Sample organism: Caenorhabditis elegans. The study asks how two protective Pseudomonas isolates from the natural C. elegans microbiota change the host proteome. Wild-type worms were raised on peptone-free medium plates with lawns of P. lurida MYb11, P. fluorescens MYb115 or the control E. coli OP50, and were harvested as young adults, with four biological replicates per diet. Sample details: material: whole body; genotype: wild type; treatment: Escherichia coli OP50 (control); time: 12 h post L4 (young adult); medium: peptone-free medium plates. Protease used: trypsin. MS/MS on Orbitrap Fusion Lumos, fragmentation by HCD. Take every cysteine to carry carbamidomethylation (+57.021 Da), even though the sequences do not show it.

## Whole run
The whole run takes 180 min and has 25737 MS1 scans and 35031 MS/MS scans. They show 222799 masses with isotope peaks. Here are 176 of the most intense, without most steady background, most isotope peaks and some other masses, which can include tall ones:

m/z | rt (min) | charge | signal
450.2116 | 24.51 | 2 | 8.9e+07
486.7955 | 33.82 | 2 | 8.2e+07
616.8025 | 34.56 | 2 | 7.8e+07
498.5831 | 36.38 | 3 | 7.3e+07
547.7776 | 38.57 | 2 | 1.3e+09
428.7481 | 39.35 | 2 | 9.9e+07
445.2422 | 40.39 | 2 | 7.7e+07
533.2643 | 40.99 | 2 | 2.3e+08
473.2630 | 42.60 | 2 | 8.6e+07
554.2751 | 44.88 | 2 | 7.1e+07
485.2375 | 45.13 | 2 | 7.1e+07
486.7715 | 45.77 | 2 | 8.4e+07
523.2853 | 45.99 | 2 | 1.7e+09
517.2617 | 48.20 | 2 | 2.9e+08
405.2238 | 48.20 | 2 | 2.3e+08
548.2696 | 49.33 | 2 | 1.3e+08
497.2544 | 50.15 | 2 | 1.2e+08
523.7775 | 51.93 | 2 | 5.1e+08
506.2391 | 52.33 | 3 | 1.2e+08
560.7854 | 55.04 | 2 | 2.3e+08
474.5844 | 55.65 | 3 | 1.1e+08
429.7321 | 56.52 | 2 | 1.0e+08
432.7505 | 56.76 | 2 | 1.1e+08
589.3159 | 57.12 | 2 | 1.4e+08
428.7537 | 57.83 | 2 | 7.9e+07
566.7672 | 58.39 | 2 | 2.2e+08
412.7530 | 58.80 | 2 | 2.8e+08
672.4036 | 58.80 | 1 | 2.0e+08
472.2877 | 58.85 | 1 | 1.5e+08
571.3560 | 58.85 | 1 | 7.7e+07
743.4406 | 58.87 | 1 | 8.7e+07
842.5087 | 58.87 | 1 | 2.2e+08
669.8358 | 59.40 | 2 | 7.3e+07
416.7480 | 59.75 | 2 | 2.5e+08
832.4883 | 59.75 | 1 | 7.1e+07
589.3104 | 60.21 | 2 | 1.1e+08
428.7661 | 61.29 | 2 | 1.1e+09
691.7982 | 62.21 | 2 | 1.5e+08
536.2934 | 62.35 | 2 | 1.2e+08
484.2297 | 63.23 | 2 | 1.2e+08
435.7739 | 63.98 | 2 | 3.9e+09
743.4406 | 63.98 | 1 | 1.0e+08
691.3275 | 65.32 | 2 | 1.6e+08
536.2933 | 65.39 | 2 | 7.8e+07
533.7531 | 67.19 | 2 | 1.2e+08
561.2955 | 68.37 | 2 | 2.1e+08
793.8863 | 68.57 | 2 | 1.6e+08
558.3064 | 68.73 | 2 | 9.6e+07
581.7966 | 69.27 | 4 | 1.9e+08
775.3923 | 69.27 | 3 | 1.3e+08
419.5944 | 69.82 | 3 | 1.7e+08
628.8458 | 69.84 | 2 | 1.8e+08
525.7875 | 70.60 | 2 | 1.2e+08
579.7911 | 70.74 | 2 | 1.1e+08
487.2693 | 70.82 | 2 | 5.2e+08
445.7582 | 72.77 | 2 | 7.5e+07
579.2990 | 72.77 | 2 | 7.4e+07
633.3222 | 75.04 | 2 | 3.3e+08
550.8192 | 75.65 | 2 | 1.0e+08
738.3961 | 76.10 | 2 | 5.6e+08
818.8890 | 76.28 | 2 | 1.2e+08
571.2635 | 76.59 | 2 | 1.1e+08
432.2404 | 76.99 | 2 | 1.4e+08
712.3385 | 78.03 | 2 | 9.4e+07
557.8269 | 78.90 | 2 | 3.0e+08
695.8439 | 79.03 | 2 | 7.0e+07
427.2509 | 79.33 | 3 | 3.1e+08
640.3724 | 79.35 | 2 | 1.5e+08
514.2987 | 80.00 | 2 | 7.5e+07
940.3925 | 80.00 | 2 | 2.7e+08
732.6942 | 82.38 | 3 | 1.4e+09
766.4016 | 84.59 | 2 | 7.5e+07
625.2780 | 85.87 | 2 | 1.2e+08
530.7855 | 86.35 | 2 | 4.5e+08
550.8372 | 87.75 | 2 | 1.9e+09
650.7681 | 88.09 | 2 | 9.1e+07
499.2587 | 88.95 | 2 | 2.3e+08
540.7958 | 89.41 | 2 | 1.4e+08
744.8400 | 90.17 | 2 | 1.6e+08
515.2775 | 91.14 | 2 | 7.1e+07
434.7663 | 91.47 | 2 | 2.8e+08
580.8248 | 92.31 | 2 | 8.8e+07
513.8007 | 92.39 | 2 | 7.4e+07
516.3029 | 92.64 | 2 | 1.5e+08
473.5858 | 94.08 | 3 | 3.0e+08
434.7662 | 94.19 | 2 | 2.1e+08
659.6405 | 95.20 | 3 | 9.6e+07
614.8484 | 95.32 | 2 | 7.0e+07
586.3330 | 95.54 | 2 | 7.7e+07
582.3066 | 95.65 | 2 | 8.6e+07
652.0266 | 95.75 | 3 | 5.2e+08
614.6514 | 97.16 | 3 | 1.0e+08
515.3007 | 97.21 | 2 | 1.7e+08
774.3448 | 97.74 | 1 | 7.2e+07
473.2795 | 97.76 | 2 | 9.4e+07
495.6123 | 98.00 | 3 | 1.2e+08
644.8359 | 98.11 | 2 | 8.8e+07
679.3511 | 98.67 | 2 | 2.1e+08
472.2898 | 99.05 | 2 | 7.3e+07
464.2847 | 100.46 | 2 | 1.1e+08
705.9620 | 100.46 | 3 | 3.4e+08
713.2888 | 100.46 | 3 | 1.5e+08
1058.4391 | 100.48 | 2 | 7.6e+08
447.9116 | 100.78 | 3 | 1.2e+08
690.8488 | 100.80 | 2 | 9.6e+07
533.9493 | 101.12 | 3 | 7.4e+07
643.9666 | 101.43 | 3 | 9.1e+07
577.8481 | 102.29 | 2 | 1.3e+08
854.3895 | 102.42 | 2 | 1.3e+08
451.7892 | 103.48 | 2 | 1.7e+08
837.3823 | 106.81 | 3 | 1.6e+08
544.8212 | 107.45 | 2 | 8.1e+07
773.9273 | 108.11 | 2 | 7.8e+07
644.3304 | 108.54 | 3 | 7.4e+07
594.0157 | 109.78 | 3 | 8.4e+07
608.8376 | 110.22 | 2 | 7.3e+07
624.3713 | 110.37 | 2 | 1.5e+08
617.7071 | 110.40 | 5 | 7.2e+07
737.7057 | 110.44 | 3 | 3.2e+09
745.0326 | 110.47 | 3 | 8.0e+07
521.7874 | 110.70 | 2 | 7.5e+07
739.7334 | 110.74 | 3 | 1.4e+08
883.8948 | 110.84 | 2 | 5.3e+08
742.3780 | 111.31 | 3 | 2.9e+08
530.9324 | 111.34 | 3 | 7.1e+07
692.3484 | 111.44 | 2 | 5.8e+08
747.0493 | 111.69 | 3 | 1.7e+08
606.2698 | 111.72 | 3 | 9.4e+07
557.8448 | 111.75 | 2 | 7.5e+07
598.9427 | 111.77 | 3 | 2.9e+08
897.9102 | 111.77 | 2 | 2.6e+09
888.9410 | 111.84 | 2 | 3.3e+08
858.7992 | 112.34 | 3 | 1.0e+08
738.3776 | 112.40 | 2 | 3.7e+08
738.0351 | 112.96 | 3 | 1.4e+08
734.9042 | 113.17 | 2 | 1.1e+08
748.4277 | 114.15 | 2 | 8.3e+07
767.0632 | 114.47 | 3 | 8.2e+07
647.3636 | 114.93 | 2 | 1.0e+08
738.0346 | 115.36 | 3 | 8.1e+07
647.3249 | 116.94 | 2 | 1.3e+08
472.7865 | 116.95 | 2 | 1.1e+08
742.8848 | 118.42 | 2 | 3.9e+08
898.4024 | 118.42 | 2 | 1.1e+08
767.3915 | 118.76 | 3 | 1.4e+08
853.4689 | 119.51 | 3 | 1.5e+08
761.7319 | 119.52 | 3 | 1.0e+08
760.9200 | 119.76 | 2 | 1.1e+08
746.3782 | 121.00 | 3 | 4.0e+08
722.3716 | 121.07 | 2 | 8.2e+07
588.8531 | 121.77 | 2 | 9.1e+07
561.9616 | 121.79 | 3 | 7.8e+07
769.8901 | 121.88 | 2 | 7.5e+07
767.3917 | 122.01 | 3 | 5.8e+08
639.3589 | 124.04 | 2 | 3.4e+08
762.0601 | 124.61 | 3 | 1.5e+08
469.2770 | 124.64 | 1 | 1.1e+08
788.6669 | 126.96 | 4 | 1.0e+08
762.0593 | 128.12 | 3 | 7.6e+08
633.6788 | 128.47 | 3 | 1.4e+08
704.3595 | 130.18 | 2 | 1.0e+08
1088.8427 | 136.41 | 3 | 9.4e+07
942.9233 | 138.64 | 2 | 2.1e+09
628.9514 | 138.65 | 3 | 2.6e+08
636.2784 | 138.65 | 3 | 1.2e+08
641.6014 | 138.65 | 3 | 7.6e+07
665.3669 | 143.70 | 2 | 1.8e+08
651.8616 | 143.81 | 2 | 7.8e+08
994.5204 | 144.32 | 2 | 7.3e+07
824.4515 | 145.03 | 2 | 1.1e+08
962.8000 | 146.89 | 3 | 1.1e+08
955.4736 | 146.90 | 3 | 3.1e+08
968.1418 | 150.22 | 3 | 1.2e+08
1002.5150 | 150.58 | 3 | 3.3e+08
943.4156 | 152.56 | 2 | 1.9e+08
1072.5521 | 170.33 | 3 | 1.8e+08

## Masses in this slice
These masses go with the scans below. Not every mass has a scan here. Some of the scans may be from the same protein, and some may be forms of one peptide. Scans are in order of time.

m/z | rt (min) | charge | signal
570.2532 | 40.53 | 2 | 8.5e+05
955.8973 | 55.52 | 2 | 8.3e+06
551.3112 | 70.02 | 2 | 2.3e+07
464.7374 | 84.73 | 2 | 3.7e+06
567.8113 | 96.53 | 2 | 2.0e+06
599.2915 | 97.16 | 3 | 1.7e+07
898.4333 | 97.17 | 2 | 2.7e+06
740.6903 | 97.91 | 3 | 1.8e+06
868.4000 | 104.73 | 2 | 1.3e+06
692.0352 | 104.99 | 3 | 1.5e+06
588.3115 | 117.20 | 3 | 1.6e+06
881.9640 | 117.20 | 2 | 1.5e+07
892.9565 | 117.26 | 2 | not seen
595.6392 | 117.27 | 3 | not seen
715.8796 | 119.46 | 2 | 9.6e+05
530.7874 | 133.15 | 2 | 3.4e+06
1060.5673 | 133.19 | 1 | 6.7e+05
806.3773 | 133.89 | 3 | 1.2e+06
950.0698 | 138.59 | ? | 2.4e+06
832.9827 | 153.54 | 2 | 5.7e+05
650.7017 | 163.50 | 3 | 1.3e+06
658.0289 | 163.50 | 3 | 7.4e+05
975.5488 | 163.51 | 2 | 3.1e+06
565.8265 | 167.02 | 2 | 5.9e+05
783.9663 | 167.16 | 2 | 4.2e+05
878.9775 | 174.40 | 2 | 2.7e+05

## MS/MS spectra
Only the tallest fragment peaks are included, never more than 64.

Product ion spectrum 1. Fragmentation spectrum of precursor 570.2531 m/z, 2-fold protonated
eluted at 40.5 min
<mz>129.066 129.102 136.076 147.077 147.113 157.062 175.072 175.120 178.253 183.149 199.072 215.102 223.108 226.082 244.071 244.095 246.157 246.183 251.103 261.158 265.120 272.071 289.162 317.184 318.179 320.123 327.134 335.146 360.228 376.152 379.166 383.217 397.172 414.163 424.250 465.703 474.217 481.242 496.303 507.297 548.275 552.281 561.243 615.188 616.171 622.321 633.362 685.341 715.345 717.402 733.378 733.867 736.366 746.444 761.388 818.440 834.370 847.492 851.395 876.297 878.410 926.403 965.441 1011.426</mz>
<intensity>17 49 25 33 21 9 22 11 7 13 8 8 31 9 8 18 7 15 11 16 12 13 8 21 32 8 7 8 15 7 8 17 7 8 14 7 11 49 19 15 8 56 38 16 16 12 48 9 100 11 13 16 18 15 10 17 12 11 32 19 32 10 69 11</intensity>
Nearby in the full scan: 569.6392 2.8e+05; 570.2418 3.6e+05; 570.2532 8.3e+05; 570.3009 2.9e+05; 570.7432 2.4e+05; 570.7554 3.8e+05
Proposed sequence: SSSYYAYGNK
P(correct): 0.99
Alternatives: none
Source protein: Peptidase A1 domain-containing protein (asp-14, Q94271)
Peak annotations:
ion	m/z
y1	147.113
y2	261.158
y3	318.179
y4	481.242
y5	552.281
y6	715.345
y7	878.410
y8	965.441
b2	175.072
y1-H2O	129.102
y8-H2O^2	474.217
b2-H2O	157.062
b3-H2O	244.095
a2	147.077
int(SY-CO)	223.108
int(SY)	251.103
int(YY)	327.134
Y immonium	136.076
Probably mixed in: QCDNDFNVK, 2+, precursor 570.24. Ions: y2 246.183, y3 360.228, y4 507.297, y5 622.321, y6 736.366, y7 851.395, y8 1011.426

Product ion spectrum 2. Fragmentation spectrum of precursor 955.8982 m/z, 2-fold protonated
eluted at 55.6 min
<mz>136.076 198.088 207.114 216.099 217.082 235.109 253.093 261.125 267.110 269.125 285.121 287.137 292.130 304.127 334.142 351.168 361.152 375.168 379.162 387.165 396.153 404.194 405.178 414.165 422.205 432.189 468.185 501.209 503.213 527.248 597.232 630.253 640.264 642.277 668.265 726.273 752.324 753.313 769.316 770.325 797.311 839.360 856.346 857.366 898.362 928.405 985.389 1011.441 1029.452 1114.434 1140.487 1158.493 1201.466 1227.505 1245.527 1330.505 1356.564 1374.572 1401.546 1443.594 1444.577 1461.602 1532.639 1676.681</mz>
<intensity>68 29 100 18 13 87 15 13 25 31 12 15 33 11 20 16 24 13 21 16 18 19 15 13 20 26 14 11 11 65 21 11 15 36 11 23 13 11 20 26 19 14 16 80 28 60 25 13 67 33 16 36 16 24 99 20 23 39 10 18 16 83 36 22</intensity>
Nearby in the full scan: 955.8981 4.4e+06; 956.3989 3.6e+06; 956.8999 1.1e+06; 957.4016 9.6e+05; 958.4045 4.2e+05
Proposed sequence: YAGSASESETASQDHEEL
P(correct): 0.99
Alternatives: none
Source protein: Protein disulfide-isomerase 1 (pdi-1, Q17967)
Peak annotations:
ion	m/z
y4	527.248
y5	642.277
y7	857.366
y8	928.405
y9	1029.452
y10	1158.493
y11	1245.527
y12	1374.572
y13	1461.602
y14	1532.639
y16	1676.681
b2	235.109
b3	292.130
b4	379.162
b8	753.313
y6-H2O	752.324
y7-H2O	839.360
y9-H2O	1011.441
y10-H2O	1140.487
y12-H2O	1356.564
y13-H2O	1443.594
y13-NH3	1444.577
b4-H2O	361.152
b5-H2O	432.189
a2	207.114
a4	351.168
int(SQ-H2O)	198.088
int(SQ)	216.099
int(SE)	217.082
int(DH)	253.093
int(HE)	267.110
int(ASQ-H2O)	269.125
int(ASQ)	287.137
int(HEE)	396.153
int(SQDH)	468.185
Y immonium	136.076

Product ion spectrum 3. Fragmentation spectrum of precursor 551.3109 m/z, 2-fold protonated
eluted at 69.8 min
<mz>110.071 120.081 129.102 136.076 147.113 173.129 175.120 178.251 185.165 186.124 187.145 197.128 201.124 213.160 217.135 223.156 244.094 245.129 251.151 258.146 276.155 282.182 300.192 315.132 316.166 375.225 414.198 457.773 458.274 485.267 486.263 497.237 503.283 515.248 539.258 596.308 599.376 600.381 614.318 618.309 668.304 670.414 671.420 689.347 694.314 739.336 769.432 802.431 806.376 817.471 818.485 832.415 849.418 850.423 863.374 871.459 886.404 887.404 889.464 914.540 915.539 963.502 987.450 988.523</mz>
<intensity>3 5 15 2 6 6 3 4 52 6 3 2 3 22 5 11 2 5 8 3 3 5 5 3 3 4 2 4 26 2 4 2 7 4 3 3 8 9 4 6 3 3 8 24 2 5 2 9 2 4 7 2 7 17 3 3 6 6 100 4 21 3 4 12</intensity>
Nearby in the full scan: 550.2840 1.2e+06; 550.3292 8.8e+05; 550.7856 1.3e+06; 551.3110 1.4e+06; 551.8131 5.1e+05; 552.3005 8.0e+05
Proposed sequence: IVSLADQVEK
P(correct): 0.99
Alternatives: none
Source protein: Protein disulfide-isomerase 1 (pdi-1, Q17967)
Peak annotations:
ion	m/z
y1	147.113
y2	276.155
y3	375.225
y4	503.283
y5	618.309
y6	689.347
y7	802.431
y8	889.464
y9	988.523
b2	213.160
b3	300.192
y1-H2O	129.102
y2-H2O	258.146
y8-H2O	871.459
b3-H2O	282.182
a2	185.165
int(SL-CO)	173.129
int(SL)	201.124
int(DQ)	244.094
int(ADQ)	315.132
int(ADQV)	414.198

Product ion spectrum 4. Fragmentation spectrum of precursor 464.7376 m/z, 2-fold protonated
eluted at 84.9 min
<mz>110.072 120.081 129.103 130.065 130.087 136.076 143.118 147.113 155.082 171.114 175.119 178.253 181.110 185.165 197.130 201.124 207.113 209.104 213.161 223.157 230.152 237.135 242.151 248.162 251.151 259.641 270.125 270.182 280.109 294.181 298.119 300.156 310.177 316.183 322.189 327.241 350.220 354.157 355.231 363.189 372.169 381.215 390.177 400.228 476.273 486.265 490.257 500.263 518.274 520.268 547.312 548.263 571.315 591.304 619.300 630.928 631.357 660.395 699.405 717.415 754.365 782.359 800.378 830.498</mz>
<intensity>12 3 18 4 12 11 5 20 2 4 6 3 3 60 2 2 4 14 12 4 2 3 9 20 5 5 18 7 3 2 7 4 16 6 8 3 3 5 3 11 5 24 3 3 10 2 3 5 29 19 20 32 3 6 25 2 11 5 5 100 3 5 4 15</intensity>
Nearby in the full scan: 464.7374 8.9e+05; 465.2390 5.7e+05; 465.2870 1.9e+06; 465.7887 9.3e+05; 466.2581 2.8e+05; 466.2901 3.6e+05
Proposed sequence: (pyro)-QWLHAYK
P(correct): 0.99
Alternatives: none
Source protein: Protein disulfide-isomerase 1 (pdi-1, Q17967)
Peak annotations:
ion	m/z
y1	147.113
y2	310.177
y3	381.215
y4	518.274
y4^2	259.641
y5	631.357
y5^2	316.183
b2	298.119
b4	548.263
b5	619.300
b6	782.359
y1-H2O	129.103
y1-NH3	130.087
y4-H2O	500.263
b2-H2O	280.109
a2	270.125
a4	520.268
a5	591.304
a6	754.365
int(LHA)	322.189
int(HAY)	372.169
H immonium	110.072
Y immonium	136.076
Probably mixed in: VIGIALDTK, 2+, precursor 465.29. Ions: b2 213.161, y2 248.162, b3 270.182, y3 363.189, y4 476.273, y5 547.312, y6 660.395, y7 717.415, y8 830.498

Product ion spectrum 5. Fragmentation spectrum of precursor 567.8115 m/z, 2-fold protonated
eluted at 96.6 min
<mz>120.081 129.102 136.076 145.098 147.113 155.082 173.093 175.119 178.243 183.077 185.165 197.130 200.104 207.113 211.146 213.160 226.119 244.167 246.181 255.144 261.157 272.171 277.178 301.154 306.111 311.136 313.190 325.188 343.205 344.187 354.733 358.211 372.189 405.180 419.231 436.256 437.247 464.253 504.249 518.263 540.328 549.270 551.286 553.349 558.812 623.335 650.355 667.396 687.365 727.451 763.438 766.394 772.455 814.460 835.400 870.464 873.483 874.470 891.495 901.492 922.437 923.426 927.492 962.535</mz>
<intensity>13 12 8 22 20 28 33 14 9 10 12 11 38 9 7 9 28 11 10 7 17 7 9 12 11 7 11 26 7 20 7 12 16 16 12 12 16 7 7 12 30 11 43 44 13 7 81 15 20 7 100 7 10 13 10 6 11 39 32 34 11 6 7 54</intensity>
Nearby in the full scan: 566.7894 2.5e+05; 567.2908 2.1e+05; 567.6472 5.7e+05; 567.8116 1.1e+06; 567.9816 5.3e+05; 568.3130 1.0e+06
Proposed sequence: ATAQIVDW(kyn)VK
P(correct): 0.90
Alternatives: none
Source protein: Protein disulfide-isomerase 1 (pdi-1, Q17967)
Peak annotations:
ion	m/z
y1	147.113
y2	246.181
y3	436.256
y4	551.286
y5	650.355
y6	763.438
y7	891.495
y8	962.535
b2	173.093
b4	372.189
y1-H2O	129.102
y3-NH3	419.231
y7-H2O	873.483
y7-NH3	874.470
y7-H2O^2	437.247
b2-H2O	155.082
b3-H2O	226.119
a2	145.098
parent-H2O^2	558.812
int(IV-CO)	185.165
int(AQ)	200.104
int(IV)	213.160
int(TAQ)	301.154
int(DW(kyn))	306.111
int(AQI)	313.190
int(VDW(kyn))	405.180
int(VDW(kyn)V)	504.249
int(IVDW(kyn))	518.263

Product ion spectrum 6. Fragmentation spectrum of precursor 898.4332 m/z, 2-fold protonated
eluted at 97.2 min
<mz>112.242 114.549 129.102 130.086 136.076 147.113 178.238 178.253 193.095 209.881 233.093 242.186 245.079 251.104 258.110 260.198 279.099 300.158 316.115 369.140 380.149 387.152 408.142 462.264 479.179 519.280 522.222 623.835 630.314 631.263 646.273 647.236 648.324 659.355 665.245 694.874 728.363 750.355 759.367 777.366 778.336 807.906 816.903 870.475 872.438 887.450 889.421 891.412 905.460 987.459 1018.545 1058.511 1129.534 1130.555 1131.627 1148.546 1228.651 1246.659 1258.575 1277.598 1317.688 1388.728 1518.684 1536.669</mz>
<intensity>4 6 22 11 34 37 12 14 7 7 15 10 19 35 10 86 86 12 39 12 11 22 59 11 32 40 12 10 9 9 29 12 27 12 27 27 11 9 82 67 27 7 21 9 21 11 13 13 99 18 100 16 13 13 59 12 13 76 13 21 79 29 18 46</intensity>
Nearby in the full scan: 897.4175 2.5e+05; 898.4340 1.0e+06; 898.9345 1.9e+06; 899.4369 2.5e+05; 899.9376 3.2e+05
Proposed sequence: YDEAADLLKEEGSDIK
P(correct): 0.99
Alternatives: none
Source protein: Protein disulfide-isomerase 1 (pdi-1, Q17967)
Peak annotations:
ion	m/z
y1	147.113
y2	260.198
y4	462.264
y5	519.280
y6	648.324
y7	777.366
y8	905.460
y9	1018.545
y10	1131.627
y11	1246.659
y11^2	623.835
y12	1317.688
y12^2	659.355
y13	1388.728
y13^2	694.874
y15^2	816.903
b2	279.099
b3	408.142
b4	479.179
b6	665.245
b7	778.336
b8	891.412
b10	1148.546
b11	1277.598
b14	1536.669
y1-H2O	129.102
y1-NH3	130.086
y2-H2O	242.186
y6-H2O	630.314
y8-H2O	887.450
y11-H2O	1228.651
y15-H2O^2	807.906
b6-H2O	647.236
b10-H2O	1130.555
b14-H2O	1518.684
a2	251.104
a3	380.149
parent-H2O^2	889.421
int(DE)	245.079
int(AAD)	258.110
int(ADL)	300.158
int(DEA)	316.115
int(DEAA)	387.152
Y immonium	136.076

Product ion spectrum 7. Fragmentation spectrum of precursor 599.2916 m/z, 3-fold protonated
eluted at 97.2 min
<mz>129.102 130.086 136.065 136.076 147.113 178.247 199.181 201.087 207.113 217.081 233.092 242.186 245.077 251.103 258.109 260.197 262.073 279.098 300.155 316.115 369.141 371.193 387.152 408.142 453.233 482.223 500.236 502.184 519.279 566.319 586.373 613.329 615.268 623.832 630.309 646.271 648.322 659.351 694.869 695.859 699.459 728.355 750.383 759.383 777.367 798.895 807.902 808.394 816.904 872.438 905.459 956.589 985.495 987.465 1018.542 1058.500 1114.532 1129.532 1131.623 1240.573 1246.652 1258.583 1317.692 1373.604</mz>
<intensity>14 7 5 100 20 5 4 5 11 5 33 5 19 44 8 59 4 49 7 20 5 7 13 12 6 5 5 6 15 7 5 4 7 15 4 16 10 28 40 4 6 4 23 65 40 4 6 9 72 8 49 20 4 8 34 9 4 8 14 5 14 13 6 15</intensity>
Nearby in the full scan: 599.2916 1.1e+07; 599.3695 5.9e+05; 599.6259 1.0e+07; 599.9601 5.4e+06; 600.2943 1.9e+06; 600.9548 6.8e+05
Same neutral mass as scan 6, at another charge and at about the same time. The peaks in common include scan 6's y9, y10, y11, y11^2, y12, y12^2, y13^2 and y15^2.
Proposed sequence: YDEAADLLKEEGSDIK
P(correct): 0.99
Alternatives: none
Source protein: Protein disulfide-isomerase 1 (pdi-1, Q17967)
Peak annotations:
ion	m/z
y1	147.113
y2	260.197
y5	519.279
y6	648.322
y7	777.367
y8	905.459
y8^2	453.233
y9	1018.542
y10	1131.623
y10^2	566.319
y11	1246.652
y11^2	623.832
y12	1317.692
y12^2	659.351
y13^2	694.869
y14^2	759.383
y15^2	816.904
b2	279.098
b3	408.142
y1-H2O	129.102
y1-NH3	130.086
y2-H2O	242.186
y6-H2O	630.309
y14-H2O^2	750.383
y15-H2O^2	807.902
y15-NH3^2	808.394
a2	251.103
int(EA)	201.087
int(DE-CO)	217.081
int(DE)	245.077
int(AAD)	258.109
int(ADL)	300.155
int(DEA)	316.115
int(AADL)	371.193
int(DEAA)	387.152
Y immonium	136.076

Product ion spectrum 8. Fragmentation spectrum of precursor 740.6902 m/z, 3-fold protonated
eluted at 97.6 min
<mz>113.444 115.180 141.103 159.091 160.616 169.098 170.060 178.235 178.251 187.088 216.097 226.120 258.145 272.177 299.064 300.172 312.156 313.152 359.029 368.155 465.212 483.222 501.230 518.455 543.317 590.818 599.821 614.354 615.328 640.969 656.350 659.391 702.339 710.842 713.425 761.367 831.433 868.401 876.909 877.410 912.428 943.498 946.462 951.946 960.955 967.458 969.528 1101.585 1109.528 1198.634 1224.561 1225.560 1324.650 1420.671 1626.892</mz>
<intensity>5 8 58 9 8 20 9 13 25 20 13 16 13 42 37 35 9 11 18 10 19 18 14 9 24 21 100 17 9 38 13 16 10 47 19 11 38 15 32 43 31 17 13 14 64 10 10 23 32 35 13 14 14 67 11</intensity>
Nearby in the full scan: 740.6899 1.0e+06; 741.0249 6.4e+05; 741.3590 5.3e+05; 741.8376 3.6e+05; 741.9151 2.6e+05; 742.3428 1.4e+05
Proposed sequence: LWPAGSSTPVDYDGDRNLEK
P(correct): 0.99
Alternatives: none
Source protein: Protein disulfide-isomerase 1 (pdi-1, Q17967)
Peak annotations:
ion	m/z
y5	659.391
y7	831.433
y8	946.462
y9	1109.528
y10	1224.561
y12	1420.671
y12^2	710.842
y13^2	761.367
y16^2	876.909
y17^2	912.428
y18^2	960.955
y18^3	640.969
b2	300.172
y2-H2O	258.145
y16-NH3^2	868.401
y18-H2O^2	951.946
a2	272.177
int(PA-CO)	141.103
int(PA)	169.098
int(AGS)	216.097
int(PAG)	226.120
int(PVD)	312.156
int(PAGS)	313.152
int(PAGSST)	501.230
W immonium	159.091
y16^2 M+1	877.410
y10 M+1	1225.560
Probably mixed in: LGIPGTTEVAPVAEK, 2+, precursor 741.41. Ions: y5 543.317, y6 614.354, y7 713.425, y11 1101.585, y12 1198.634

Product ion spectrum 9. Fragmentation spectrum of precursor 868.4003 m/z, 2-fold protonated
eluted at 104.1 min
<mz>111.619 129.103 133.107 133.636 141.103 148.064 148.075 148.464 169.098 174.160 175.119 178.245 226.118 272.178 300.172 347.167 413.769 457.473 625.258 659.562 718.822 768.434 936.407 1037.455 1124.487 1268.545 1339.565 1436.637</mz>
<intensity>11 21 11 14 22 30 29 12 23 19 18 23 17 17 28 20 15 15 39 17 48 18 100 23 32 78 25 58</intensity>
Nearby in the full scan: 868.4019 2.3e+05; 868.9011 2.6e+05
Relative to scan 8, this peptide measures about 484.26 Da lighter. Shared peaks include that scan's b2. Shifted by that mass, divided by the ion's charge: that scan's y7 to 347.167 (y3 here), y9 to 625.258 (y5 here), y12 to 936.407 (y8 here), y18^2 to 718.822 (y14^2 here).
Proposed sequence: LWPAGSSTPVDYDGDR
P(correct): 0.99
Alternatives: none
Source protein: Protein disulfide-isomerase 1 (pdi-1, Q17967)
Peak annotations:
ion	m/z
y1	175.119
y3	347.167
y5	625.258
y8	936.407
y9	1037.455
y10	1124.487
y12	1268.545
y13	1339.565
y14	1436.637
y14^2	718.822
b2	300.172
a2	272.178
int(PA-CO)	141.103
int(PA)	169.098
int(PAG)	226.118

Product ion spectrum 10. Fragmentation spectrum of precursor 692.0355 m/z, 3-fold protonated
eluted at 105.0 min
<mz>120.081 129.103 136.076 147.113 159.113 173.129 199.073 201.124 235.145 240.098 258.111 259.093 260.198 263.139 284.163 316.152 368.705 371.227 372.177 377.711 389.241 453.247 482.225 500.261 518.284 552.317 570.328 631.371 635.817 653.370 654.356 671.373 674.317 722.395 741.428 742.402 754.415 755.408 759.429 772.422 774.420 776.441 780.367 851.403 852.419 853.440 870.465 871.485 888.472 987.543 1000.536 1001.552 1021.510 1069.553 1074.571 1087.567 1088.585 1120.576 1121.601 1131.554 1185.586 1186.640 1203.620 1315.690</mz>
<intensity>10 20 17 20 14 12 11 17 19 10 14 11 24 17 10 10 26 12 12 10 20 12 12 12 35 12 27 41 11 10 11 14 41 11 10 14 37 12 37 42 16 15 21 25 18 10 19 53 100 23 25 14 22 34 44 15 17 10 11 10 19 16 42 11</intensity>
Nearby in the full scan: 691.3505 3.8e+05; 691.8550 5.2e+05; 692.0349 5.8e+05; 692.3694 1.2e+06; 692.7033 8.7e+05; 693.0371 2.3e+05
Proposed sequence: KSGPTVTTVESVEQLEELK
P(correct): 0.99
Alternatives: none
Source protein: Protein disulfide-isomerase 1 (pdi-1, Q17967)
Peak annotations:
ion	m/z
y1	147.113
y2	260.198
y3	389.241
y4	518.284
y5	631.371
y6	759.429
y7	888.472
y8	987.543
y9	1074.571
y10	1203.620
b6	570.328
b7	671.373
b8	772.422
b9	871.485
b10	1000.536
b11	1087.567
b12	1186.640
b13	1315.690
y1-H2O	129.103
y3-H2O	371.227
y6-NH3	742.402
y7-H2O	870.465
b5-H2O	453.247
b6-H2O	552.317
b7-H2O	653.370
b7-NH3	654.356
b8-H2O	754.415
b8-H2O^2	377.711
b11-H2O	1069.553
int(TV-CO)	173.129
int(TV)	201.124
int(EQ-H2O)	240.098
int(EQ)	258.111
int(EE)	259.093
int(VES)	316.152
int(LEE)	372.177

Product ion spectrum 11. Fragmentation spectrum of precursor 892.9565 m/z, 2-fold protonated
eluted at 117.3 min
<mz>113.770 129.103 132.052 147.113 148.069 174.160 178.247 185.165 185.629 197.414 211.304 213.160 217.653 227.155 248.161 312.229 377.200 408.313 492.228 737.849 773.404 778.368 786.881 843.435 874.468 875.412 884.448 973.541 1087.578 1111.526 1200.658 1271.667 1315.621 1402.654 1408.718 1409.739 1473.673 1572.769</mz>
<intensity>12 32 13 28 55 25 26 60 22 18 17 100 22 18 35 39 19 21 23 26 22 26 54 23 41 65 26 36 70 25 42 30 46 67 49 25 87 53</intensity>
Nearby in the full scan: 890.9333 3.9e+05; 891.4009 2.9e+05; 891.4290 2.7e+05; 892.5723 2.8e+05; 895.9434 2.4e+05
Proposed sequence: VLVASNFNEIALDETK plus a sodium ion in place of a proton (+21.982 Da), site not determined
P(correct): 0.90
Alternatives: none
Source protein: Protein disulfide-isomerase 1 (pdi-1, Q17967)
Peak annotations:
ion	m/z
y1	147.113
y2	248.161
y3	377.200
y4	492.228
y11	1315.621
y12	1402.654
y13	1473.673
y14	1572.769
y14^2	786.881
y15^2	843.435
b2	213.160
b3	312.229
b13	1408.718
y1-H2O	129.103
y14-NH3^2	778.368
a2	185.165
parent-NH3^2	884.448

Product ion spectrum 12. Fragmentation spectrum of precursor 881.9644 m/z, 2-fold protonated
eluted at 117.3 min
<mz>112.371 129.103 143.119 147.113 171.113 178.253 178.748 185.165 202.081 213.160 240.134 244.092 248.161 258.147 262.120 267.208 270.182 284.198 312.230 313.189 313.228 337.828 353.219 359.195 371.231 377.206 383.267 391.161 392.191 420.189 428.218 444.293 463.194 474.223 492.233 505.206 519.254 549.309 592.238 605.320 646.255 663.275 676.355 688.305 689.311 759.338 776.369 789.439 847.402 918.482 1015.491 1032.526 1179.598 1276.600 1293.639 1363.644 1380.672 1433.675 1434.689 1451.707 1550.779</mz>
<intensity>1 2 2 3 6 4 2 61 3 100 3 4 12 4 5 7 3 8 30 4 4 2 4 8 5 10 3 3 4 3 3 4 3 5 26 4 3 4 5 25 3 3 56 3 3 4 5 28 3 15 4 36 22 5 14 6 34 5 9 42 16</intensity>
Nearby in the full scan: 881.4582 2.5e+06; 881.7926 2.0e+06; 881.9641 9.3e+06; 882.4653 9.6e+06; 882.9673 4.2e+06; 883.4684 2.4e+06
Relative to scan 11, the neutral mass is about 21.98 Da lighter. Recurring here: that scan's b2, b3, y1, y2, y3 and y4. Shifted by that mass: scan 11's y11 to 1293.639, y12 to 1380.672, y13 to 1451.707, y14 to 1550.779.
Proposed sequence: VLVASNFNEIALDETK
P(correct): 0.99
Alternatives: none
Source protein: Protein disulfide-isomerase 1 (pdi-1, Q17967)
Peak annotations:
ion	m/z
y1	147.113
y2	248.161
y3	377.206
y4	492.233
y5	605.320
y6	676.355
y7	789.439
y8	918.482
y9	1032.526
y10	1179.598
y11	1293.639
y12	1380.672
y13	1451.707
y14	1550.779
b2	213.160
b3	312.230
b4	383.267
y1-H2O	129.103
y3-H2O	359.195
y4-H2O	474.223
y9-NH3	1015.491
y11-NH3	1276.600
y12-NH3	1363.644
y13-NH3	1434.689
a2	185.165
int(VA-CO)	143.119
int(VA)	171.113
int(SN)	202.081
int(VAS-H2O)	240.134
int(NE)	244.092
int(VAS)	258.147
int(NF)	262.120
int(LVA)	284.198
int(LVAS)	371.231
int(FNE)	391.161
int(ASNF)	420.189
int(NEIA)	428.218
int(SNFN)	463.194
int(NFNE)	505.206

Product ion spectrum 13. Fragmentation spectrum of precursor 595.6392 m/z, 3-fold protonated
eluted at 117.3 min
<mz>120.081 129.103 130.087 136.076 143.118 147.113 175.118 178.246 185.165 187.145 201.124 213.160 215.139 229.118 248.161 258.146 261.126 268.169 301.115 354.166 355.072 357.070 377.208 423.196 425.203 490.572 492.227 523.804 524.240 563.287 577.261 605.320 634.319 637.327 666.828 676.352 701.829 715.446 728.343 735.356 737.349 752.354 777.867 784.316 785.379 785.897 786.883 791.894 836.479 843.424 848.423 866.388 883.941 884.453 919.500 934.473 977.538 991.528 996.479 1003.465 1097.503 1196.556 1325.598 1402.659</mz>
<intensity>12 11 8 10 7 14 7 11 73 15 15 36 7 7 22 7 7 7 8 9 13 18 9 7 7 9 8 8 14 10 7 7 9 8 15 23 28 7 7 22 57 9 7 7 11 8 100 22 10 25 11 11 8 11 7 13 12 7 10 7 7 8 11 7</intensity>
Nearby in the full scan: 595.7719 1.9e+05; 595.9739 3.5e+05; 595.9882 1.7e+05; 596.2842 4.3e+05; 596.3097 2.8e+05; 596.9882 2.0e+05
The same neutral mass as scan 11, at another charge and at about the same time. The peaks in common include scan 11's b2, y1, y2, y3, y4, y12, y14^2 and y15^2.
Proposed sequence: VLVASNFNEIALDETK with a sodium ion in place of a proton (+21.982 Da) (unlocalised)
P(correct): 0.90
Alternatives: none
Source protein: Protein disulfide-isomerase 1 (pdi-1, Q17967)
Peak annotations:
ion	m/z
y1	147.113
y2	248.161
y3	377.208
y4	492.227
y5	605.320
y6	676.352
y12	1402.659
y12^2	701.829
y13^2	737.349
y14^2	786.883
y15^2	843.424
b2	213.160
b9	996.479
y1-H2O	129.103
y1-NH3	130.087
y13-H2O^2	728.343
a2	185.165
int(LD-CO)	201.124
int(LD)	229.118
int(VAS)	258.146
F immonium	120.081

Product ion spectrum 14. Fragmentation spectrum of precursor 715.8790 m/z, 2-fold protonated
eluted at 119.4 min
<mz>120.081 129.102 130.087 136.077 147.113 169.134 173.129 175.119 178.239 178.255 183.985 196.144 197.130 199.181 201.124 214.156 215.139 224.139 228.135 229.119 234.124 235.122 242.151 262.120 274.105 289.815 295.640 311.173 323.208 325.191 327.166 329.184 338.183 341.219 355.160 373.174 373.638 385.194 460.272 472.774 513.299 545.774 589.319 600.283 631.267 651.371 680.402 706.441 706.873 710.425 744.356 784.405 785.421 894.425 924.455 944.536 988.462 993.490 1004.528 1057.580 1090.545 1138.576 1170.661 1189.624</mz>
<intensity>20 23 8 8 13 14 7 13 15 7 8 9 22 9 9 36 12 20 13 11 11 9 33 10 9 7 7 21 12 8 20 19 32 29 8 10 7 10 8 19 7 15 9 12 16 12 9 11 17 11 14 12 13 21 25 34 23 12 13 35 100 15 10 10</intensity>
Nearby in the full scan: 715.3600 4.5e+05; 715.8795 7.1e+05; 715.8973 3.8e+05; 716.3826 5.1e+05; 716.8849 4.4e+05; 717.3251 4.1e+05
Proposed sequence: QLVPVW(kyn)DELAEK
P(correct): 0.85
Alternatives: something else (0.15)
Source protein: Protein disulfide-isomerase 1 (pdi-1, Q17967)
Peak annotations:
ion	m/z
y1	147.113
y4	460.272
y5	589.319
y7	894.425
y8	993.490
y9	1090.545
y9^2	545.774
y10	1189.624
b2	242.151
b3	341.219
y1-H2O	129.102
y1-NH3	130.087
y3-H2O	329.184
b2-H2O	224.139
b3-H2O	323.208
b10-NH3	1138.576
a2	214.156
parent-H2O^2	706.873
int(PVW(kyn)DEL)	744.356

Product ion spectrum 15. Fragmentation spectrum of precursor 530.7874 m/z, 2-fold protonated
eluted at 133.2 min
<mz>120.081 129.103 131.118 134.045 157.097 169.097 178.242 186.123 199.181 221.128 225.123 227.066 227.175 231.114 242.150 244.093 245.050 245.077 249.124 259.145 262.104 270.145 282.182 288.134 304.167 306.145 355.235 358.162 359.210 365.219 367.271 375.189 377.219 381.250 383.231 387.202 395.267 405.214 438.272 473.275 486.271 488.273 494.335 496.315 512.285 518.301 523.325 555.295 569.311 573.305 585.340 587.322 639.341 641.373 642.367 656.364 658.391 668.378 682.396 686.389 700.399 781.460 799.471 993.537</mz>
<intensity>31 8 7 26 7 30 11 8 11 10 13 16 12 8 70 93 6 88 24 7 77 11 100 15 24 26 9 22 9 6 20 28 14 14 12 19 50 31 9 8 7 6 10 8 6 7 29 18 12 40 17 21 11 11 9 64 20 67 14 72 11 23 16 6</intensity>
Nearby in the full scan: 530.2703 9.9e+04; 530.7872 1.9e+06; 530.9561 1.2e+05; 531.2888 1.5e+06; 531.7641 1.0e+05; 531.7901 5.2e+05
Proposed sequence: VGFTPALLQD
P(correct): 0.99
Alternatives: none
Source protein: Peptidase A1 domain-containing protein (asp-14, Q94271)
Peak annotations:
ion	m/z
y1	134.045
y2	262.104
y3	375.189
y4	488.273
y6	656.364
b2	157.097
b3	304.167
b4	405.214
b6	573.305
b7	686.389
b8	799.471
y2-H2O	244.093
y2-NH3	245.077
y3-NH3	358.162
y6-NH3	639.341
b4-H2O	387.202
b6-H2O	555.295
b7-H2O	668.378
b8-H2O	781.460
a2	129.103
a4	377.219
a7	658.391
int(PA)	169.097
int(LL-CO)	199.181
int(FT-CO)	221.128
int(LL)	227.175
int(FT-H2O)	231.114
int(LQ)	242.150
int(FT)	249.124
int(TPA)	270.145
int(PAL)	282.182
int(GFT-H2O)	288.134
int(GFT)	306.145
int(LLQ)	355.235
int(TPAL)	383.231
int(PALL)	395.267
int(PALLQ)	523.325
F immonium	120.081

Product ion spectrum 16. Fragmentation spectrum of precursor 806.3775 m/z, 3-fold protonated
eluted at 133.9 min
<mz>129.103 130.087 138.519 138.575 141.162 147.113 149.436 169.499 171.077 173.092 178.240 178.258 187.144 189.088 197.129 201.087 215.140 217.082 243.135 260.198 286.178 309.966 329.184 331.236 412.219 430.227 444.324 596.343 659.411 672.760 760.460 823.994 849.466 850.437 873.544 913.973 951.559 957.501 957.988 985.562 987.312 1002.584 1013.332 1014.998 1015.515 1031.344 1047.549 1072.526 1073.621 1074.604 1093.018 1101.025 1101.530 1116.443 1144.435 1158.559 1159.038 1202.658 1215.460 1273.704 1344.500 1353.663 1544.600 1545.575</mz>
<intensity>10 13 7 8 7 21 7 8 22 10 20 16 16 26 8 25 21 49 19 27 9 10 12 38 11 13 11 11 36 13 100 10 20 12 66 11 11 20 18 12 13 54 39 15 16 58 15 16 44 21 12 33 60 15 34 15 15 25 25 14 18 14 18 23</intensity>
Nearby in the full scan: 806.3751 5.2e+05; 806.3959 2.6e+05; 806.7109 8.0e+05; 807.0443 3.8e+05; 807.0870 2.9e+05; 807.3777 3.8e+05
Proposed sequence: TDGDDSETSTIAEAEITNTIALK with a sodium ion in place of a proton (+21.982 Da); the site is not settled
P(correct): 0.90
Alternatives: none
Source protein: Protein disulfide-isomerase 1 (pdi-1, Q17967)
Peak annotations:
ion	m/z
y1	147.113
y2	260.198
y3	331.236
y4	444.324
y6	659.411
y7	760.460
y8	873.544
y9	1002.584
y10	1073.621
y11	1202.658
y12	1273.704
y17^2	913.973
y18^2	957.501
y19^2	1014.998
y20^2	1072.526
y21^2	1101.025
y22^2	1158.559
b2	217.082
b10	1031.344
b11	1144.435
b12	1215.460
b13	1344.500
b15	1544.600
y1-H2O	129.103
y1-NH3	130.087
y9-NH3	985.562
b10-H2O	1013.332
a2	189.088
int(AE-CO)	173.092
int(TI-CO)	187.144
int(TI-H2O)	197.129
int(AE)	201.087
int(TI)	215.140
int(EI)	243.135
int(TIA)	286.178
int(ITN)	329.184
y21^2 M+1	1101.530

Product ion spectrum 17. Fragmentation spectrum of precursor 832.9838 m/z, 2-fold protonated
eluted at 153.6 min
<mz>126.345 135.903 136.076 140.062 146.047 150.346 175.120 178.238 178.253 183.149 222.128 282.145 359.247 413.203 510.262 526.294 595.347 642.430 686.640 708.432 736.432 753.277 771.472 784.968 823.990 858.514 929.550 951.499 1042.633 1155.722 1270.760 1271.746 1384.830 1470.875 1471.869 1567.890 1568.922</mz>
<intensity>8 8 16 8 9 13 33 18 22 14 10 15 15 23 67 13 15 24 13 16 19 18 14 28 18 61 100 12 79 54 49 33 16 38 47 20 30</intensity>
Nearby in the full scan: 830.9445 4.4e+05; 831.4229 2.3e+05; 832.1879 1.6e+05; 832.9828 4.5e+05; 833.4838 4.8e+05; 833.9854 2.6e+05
Proposed sequence: PPSLDLLASEGILALR
P(correct): 0.99
Alternatives: none
Source protein: T-complex protein 1 subunit zeta (cct-6, P46550)
Peak annotations:
ion	m/z
y1	175.120
y3	359.247
y6	642.430
y7	771.472
y8	858.514
y9	929.550
y10	1042.633
y11	1155.722
y12	1270.760
y14	1470.875
y15	1567.890
b3	282.145
b5	510.262
b7	736.432
a7	708.432
parent-H2O^2	823.990
int(PSLDL)	526.294
y14 M+1	1471.869

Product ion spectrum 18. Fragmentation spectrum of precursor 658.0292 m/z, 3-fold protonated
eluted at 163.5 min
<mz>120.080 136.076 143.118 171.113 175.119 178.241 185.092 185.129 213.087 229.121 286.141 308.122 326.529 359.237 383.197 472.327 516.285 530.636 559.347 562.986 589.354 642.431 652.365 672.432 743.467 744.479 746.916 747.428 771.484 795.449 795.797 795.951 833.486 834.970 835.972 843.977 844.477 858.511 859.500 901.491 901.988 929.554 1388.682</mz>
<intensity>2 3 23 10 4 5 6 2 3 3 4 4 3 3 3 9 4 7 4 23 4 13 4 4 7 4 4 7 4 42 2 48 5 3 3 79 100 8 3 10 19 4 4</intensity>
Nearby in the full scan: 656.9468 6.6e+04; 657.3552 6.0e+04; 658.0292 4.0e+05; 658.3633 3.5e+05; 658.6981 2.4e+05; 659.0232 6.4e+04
Compared with scan 17, the neutral mass is about 307.11 Da heavier. The peaks in common include that scan's y1, y3, y6, y7, y8 and y9.
Proposed sequence: GIDPPSLDLLASEGILALR plus a sodium ion in place of a proton (+21.982 Da), site not determined
P(correct): 0.90
Alternatives: none
Source protein: T-complex protein 1 subunit zeta (cct-6, P46550)
Peak annotations:
ion	m/z
y1	175.119
y3	359.237
y4	472.327
y6	642.431
y7	771.484
y8	858.511
y9	929.554
y14^2	746.916
y15^2	795.449
y16^2	843.977
y16^3	562.986
y17^2	901.491
b2	171.113
b3	286.141
b4	383.197
y16-H2O^2	834.970
a2	143.118
parent-NH3^3	652.365
int(PS)	185.092
int(LA)	185.129
int(DP)	213.087
int(ID)	229.121
y15^2 M+1	795.951
y16^2 M+1	844.477
y17^2 M+1	901.988

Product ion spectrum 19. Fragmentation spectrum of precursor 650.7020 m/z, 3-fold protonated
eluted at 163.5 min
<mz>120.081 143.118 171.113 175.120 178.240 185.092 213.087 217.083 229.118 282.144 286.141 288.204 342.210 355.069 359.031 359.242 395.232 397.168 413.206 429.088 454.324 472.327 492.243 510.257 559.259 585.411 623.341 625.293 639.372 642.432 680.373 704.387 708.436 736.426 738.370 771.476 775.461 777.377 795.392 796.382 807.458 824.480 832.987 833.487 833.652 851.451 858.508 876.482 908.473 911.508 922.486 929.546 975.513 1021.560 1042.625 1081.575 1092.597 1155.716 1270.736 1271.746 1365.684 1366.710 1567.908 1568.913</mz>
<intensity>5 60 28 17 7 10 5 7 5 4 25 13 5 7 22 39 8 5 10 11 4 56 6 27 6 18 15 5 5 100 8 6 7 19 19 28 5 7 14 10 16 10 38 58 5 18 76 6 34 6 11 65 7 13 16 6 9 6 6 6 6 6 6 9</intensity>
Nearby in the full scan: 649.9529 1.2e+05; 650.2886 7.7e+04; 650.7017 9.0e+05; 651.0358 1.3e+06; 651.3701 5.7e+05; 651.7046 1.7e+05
Relative to scan 18, this peptide measures about 21.98 Da lighter. Recurring here: scan 18's b3, y1, y3, y4, y6, y7, y8 and y9. Shifted by that mass, divided by the ion's charge: that scan's y16^2 to 832.987.
Proposed sequence: GIDPPSLDLLASEGILALR
P(correct): 0.99
Alternatives: none
Source protein: T-complex protein 1 subunit zeta (cct-6, P46550)
Peak annotations:
ion	m/z
y1	175.120
y2	288.204
y3	359.242
y4	472.327
y5	585.411
y6	642.432
y7	771.476
y8	858.508
y9	929.546
y10	1042.625
y11	1155.716
y12	1270.736
y15	1567.908
y16^2	832.987
b2	171.113
b3	286.141
b8	795.392
b9	908.473
b10	1021.560
b11	1092.597
b14	1365.684
y15-H2O^2	775.461
y16-NH3^2	824.480
b8-H2O	777.377
a2	143.118
int(PS)	185.092
int(DP)	213.087
int(SE)	217.083
int(ID)	229.118
int(PPS)	282.144
int(PPSL)	395.232
int(PSLD)	413.206
int(PPSLD)	510.257
int(PPSLDL)	623.341
int(PSLDLL)	639.372
y16^2 M+1	833.487
y12 M+1	1271.746
y15 M+1	1568.913

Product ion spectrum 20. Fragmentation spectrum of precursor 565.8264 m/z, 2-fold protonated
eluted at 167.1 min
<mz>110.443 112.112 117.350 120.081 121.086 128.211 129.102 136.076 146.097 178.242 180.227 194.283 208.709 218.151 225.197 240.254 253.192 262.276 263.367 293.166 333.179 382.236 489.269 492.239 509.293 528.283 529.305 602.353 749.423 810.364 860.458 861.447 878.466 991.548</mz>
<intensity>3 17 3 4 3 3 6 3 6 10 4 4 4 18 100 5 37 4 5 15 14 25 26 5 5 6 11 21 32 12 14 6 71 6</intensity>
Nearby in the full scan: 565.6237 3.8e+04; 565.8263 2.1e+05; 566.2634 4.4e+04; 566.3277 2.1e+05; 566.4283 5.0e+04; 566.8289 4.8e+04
Proposed sequence: (+26)-ILEFLGVDAK
P(correct): 0.75
Alternatives: something else (0.25)
Source protein: Protein disulfide-isomerase 1 (pdi-1, Q17967), if the peptide is right
Peak annotations:
ion	m/z
y2	218.151
y3	333.179
y5	489.269
y6	602.353
y7	749.423
y8	878.466
y9	991.548
b2	253.192
b3	382.236
b4	529.305
y1-H2O	129.102
y6-NH3^2	293.166
y8-H2O	860.458
y8-NH3	861.447
a1	112.112
a2	225.197
F immonium	120.081

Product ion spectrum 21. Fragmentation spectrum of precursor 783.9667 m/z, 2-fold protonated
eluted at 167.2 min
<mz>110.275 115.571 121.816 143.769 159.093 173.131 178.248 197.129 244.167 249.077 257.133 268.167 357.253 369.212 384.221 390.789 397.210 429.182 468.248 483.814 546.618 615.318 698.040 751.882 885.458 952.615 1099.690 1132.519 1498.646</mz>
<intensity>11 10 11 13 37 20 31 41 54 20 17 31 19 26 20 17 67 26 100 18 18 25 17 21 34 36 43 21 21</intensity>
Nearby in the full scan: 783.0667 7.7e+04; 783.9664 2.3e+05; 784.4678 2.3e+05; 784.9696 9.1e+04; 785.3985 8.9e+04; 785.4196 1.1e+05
Proposed sequence: (+26)-LGAEAFAQALLVIPK
P(correct): 0.90
Alternatives: none
Source protein: T-complex protein 1 subunit zeta (cct-6, P46550)
Peak annotations:
ion	m/z
y2	244.167
y3	357.253
y9	952.615
y10	1099.690
b2	197.129
b3	268.167
b4	397.210
b5	468.248
b6	615.318
b9	885.458
a4	369.212

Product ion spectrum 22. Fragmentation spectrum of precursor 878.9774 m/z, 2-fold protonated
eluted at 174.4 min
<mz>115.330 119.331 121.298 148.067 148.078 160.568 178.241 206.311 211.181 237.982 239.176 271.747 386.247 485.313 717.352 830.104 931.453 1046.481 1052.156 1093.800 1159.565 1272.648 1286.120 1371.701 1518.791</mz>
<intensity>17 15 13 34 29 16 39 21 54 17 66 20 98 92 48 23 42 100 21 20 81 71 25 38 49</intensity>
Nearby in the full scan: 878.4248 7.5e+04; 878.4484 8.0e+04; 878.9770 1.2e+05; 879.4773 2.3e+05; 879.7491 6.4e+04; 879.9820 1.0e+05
Proposed sequence: (+26)-IVFVLLDVDVEENAR
P(correct): 0.80
Alternatives: something else (0.20)
Source protein: Protein disulfide-isomerase 1 (pdi-1, Q17967), if the peptide is right
Peak annotations:
ion	m/z
y6	717.352
y8	931.453
y9	1046.481
y10	1159.565
y11	1272.648
y12	1371.701
y13	1518.791
b2	239.176
b3	386.247
b4	485.313
a2	211.181

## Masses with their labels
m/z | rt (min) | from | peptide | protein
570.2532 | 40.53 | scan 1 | SSSYYAYGNK | asp-14
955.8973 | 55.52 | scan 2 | YAGSASESETASQDHEEL | pdi-1
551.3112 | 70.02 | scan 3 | IVSLADQVEK | pdi-1
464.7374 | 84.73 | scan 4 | (pyro)-QWLHAYK | pdi-1
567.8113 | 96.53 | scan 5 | ATAQIVDW(kyn)VK | pdi-1
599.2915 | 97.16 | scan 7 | YDEAADLLKEEGSDIK | pdi-1
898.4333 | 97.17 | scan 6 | YDEAADLLKEEGSDIK | pdi-1
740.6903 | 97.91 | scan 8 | LWPAGSSTPVDYDGDRNLEK | pdi-1
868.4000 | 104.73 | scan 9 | LWPAGSSTPVDYDGDR | pdi-1
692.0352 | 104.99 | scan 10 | KSGPTVTTVESVEQLEELK | pdi-1
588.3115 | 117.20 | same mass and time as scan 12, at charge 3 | VLVASNFNEIALDETK | pdi-1
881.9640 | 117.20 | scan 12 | VLVASNFNEIALDETK | pdi-1
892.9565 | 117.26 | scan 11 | VLVASNFNEIALDETK, carrying a sodium ion in place of a proton (+21.982 Da) at an undetermined site | pdi-1
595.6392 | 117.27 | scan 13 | VLVASNFNEIALDETK with a sodium ion in place of a proton (+21.982 Da) (unlocalised) | pdi-1
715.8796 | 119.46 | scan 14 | QLVPVW(kyn)DELAEK | pdi-1
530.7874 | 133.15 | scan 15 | VGFTPALLQD | asp-14
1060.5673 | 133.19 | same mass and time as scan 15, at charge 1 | VGFTPALLQD | asp-14
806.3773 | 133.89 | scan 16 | TDGDDSETSTIAEAEITNTIALK + a sodium ion in place of a proton (+21.982 Da) (site open) | pdi-1
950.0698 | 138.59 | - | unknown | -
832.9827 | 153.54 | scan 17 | PPSLDLLASEGILALR | cct-6
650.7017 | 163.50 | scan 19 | GIDPPSLDLLASEGILALR | cct-6
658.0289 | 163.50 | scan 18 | GIDPPSLDLLASEGILALR plus a sodium ion in place of a proton (+21.982 Da), site not determined | cct-6
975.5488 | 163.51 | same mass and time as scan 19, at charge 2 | GIDPPSLDLLASEGILALR | cct-6
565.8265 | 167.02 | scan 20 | (+26)-ILEFLGVDAK (uncertain) | pdi-1, if the peptide is right
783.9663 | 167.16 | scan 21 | (+26)-LGAEAFAQALLVIPK | cct-6
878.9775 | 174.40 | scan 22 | (+26)-IVFVLLDVDVEENAR (uncertain) | pdi-1, if the peptide is right

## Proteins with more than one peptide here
- Scans 1 and 15: 2 peptides of Peptidase A1 domain-containing protein (asp-14, Q94271). These scans cover residues 92-101 and 357-366 of its 366 residues.
- Scans 2, 3, 4, 5, 6, 7, 8, 9, 10, 11, 12, 13, 14 and 16: 11 peptides of Protein disulfide-isomerase 1 (pdi-1, Q17967). These scans cover residues 62-77, 117-126, 128-146, 204-233, 317-326, 367-382, 398-409, 441-460 and 468-485 of its 485 residues. Scans 20 and 22 may belong here too.
- Scans 17, 18, 19 and 21: 3 peptides of T-complex protein 1 subunit zeta (cct-6, P46550). These scans cover residues 300-318 and 439-453 of its 539 residues.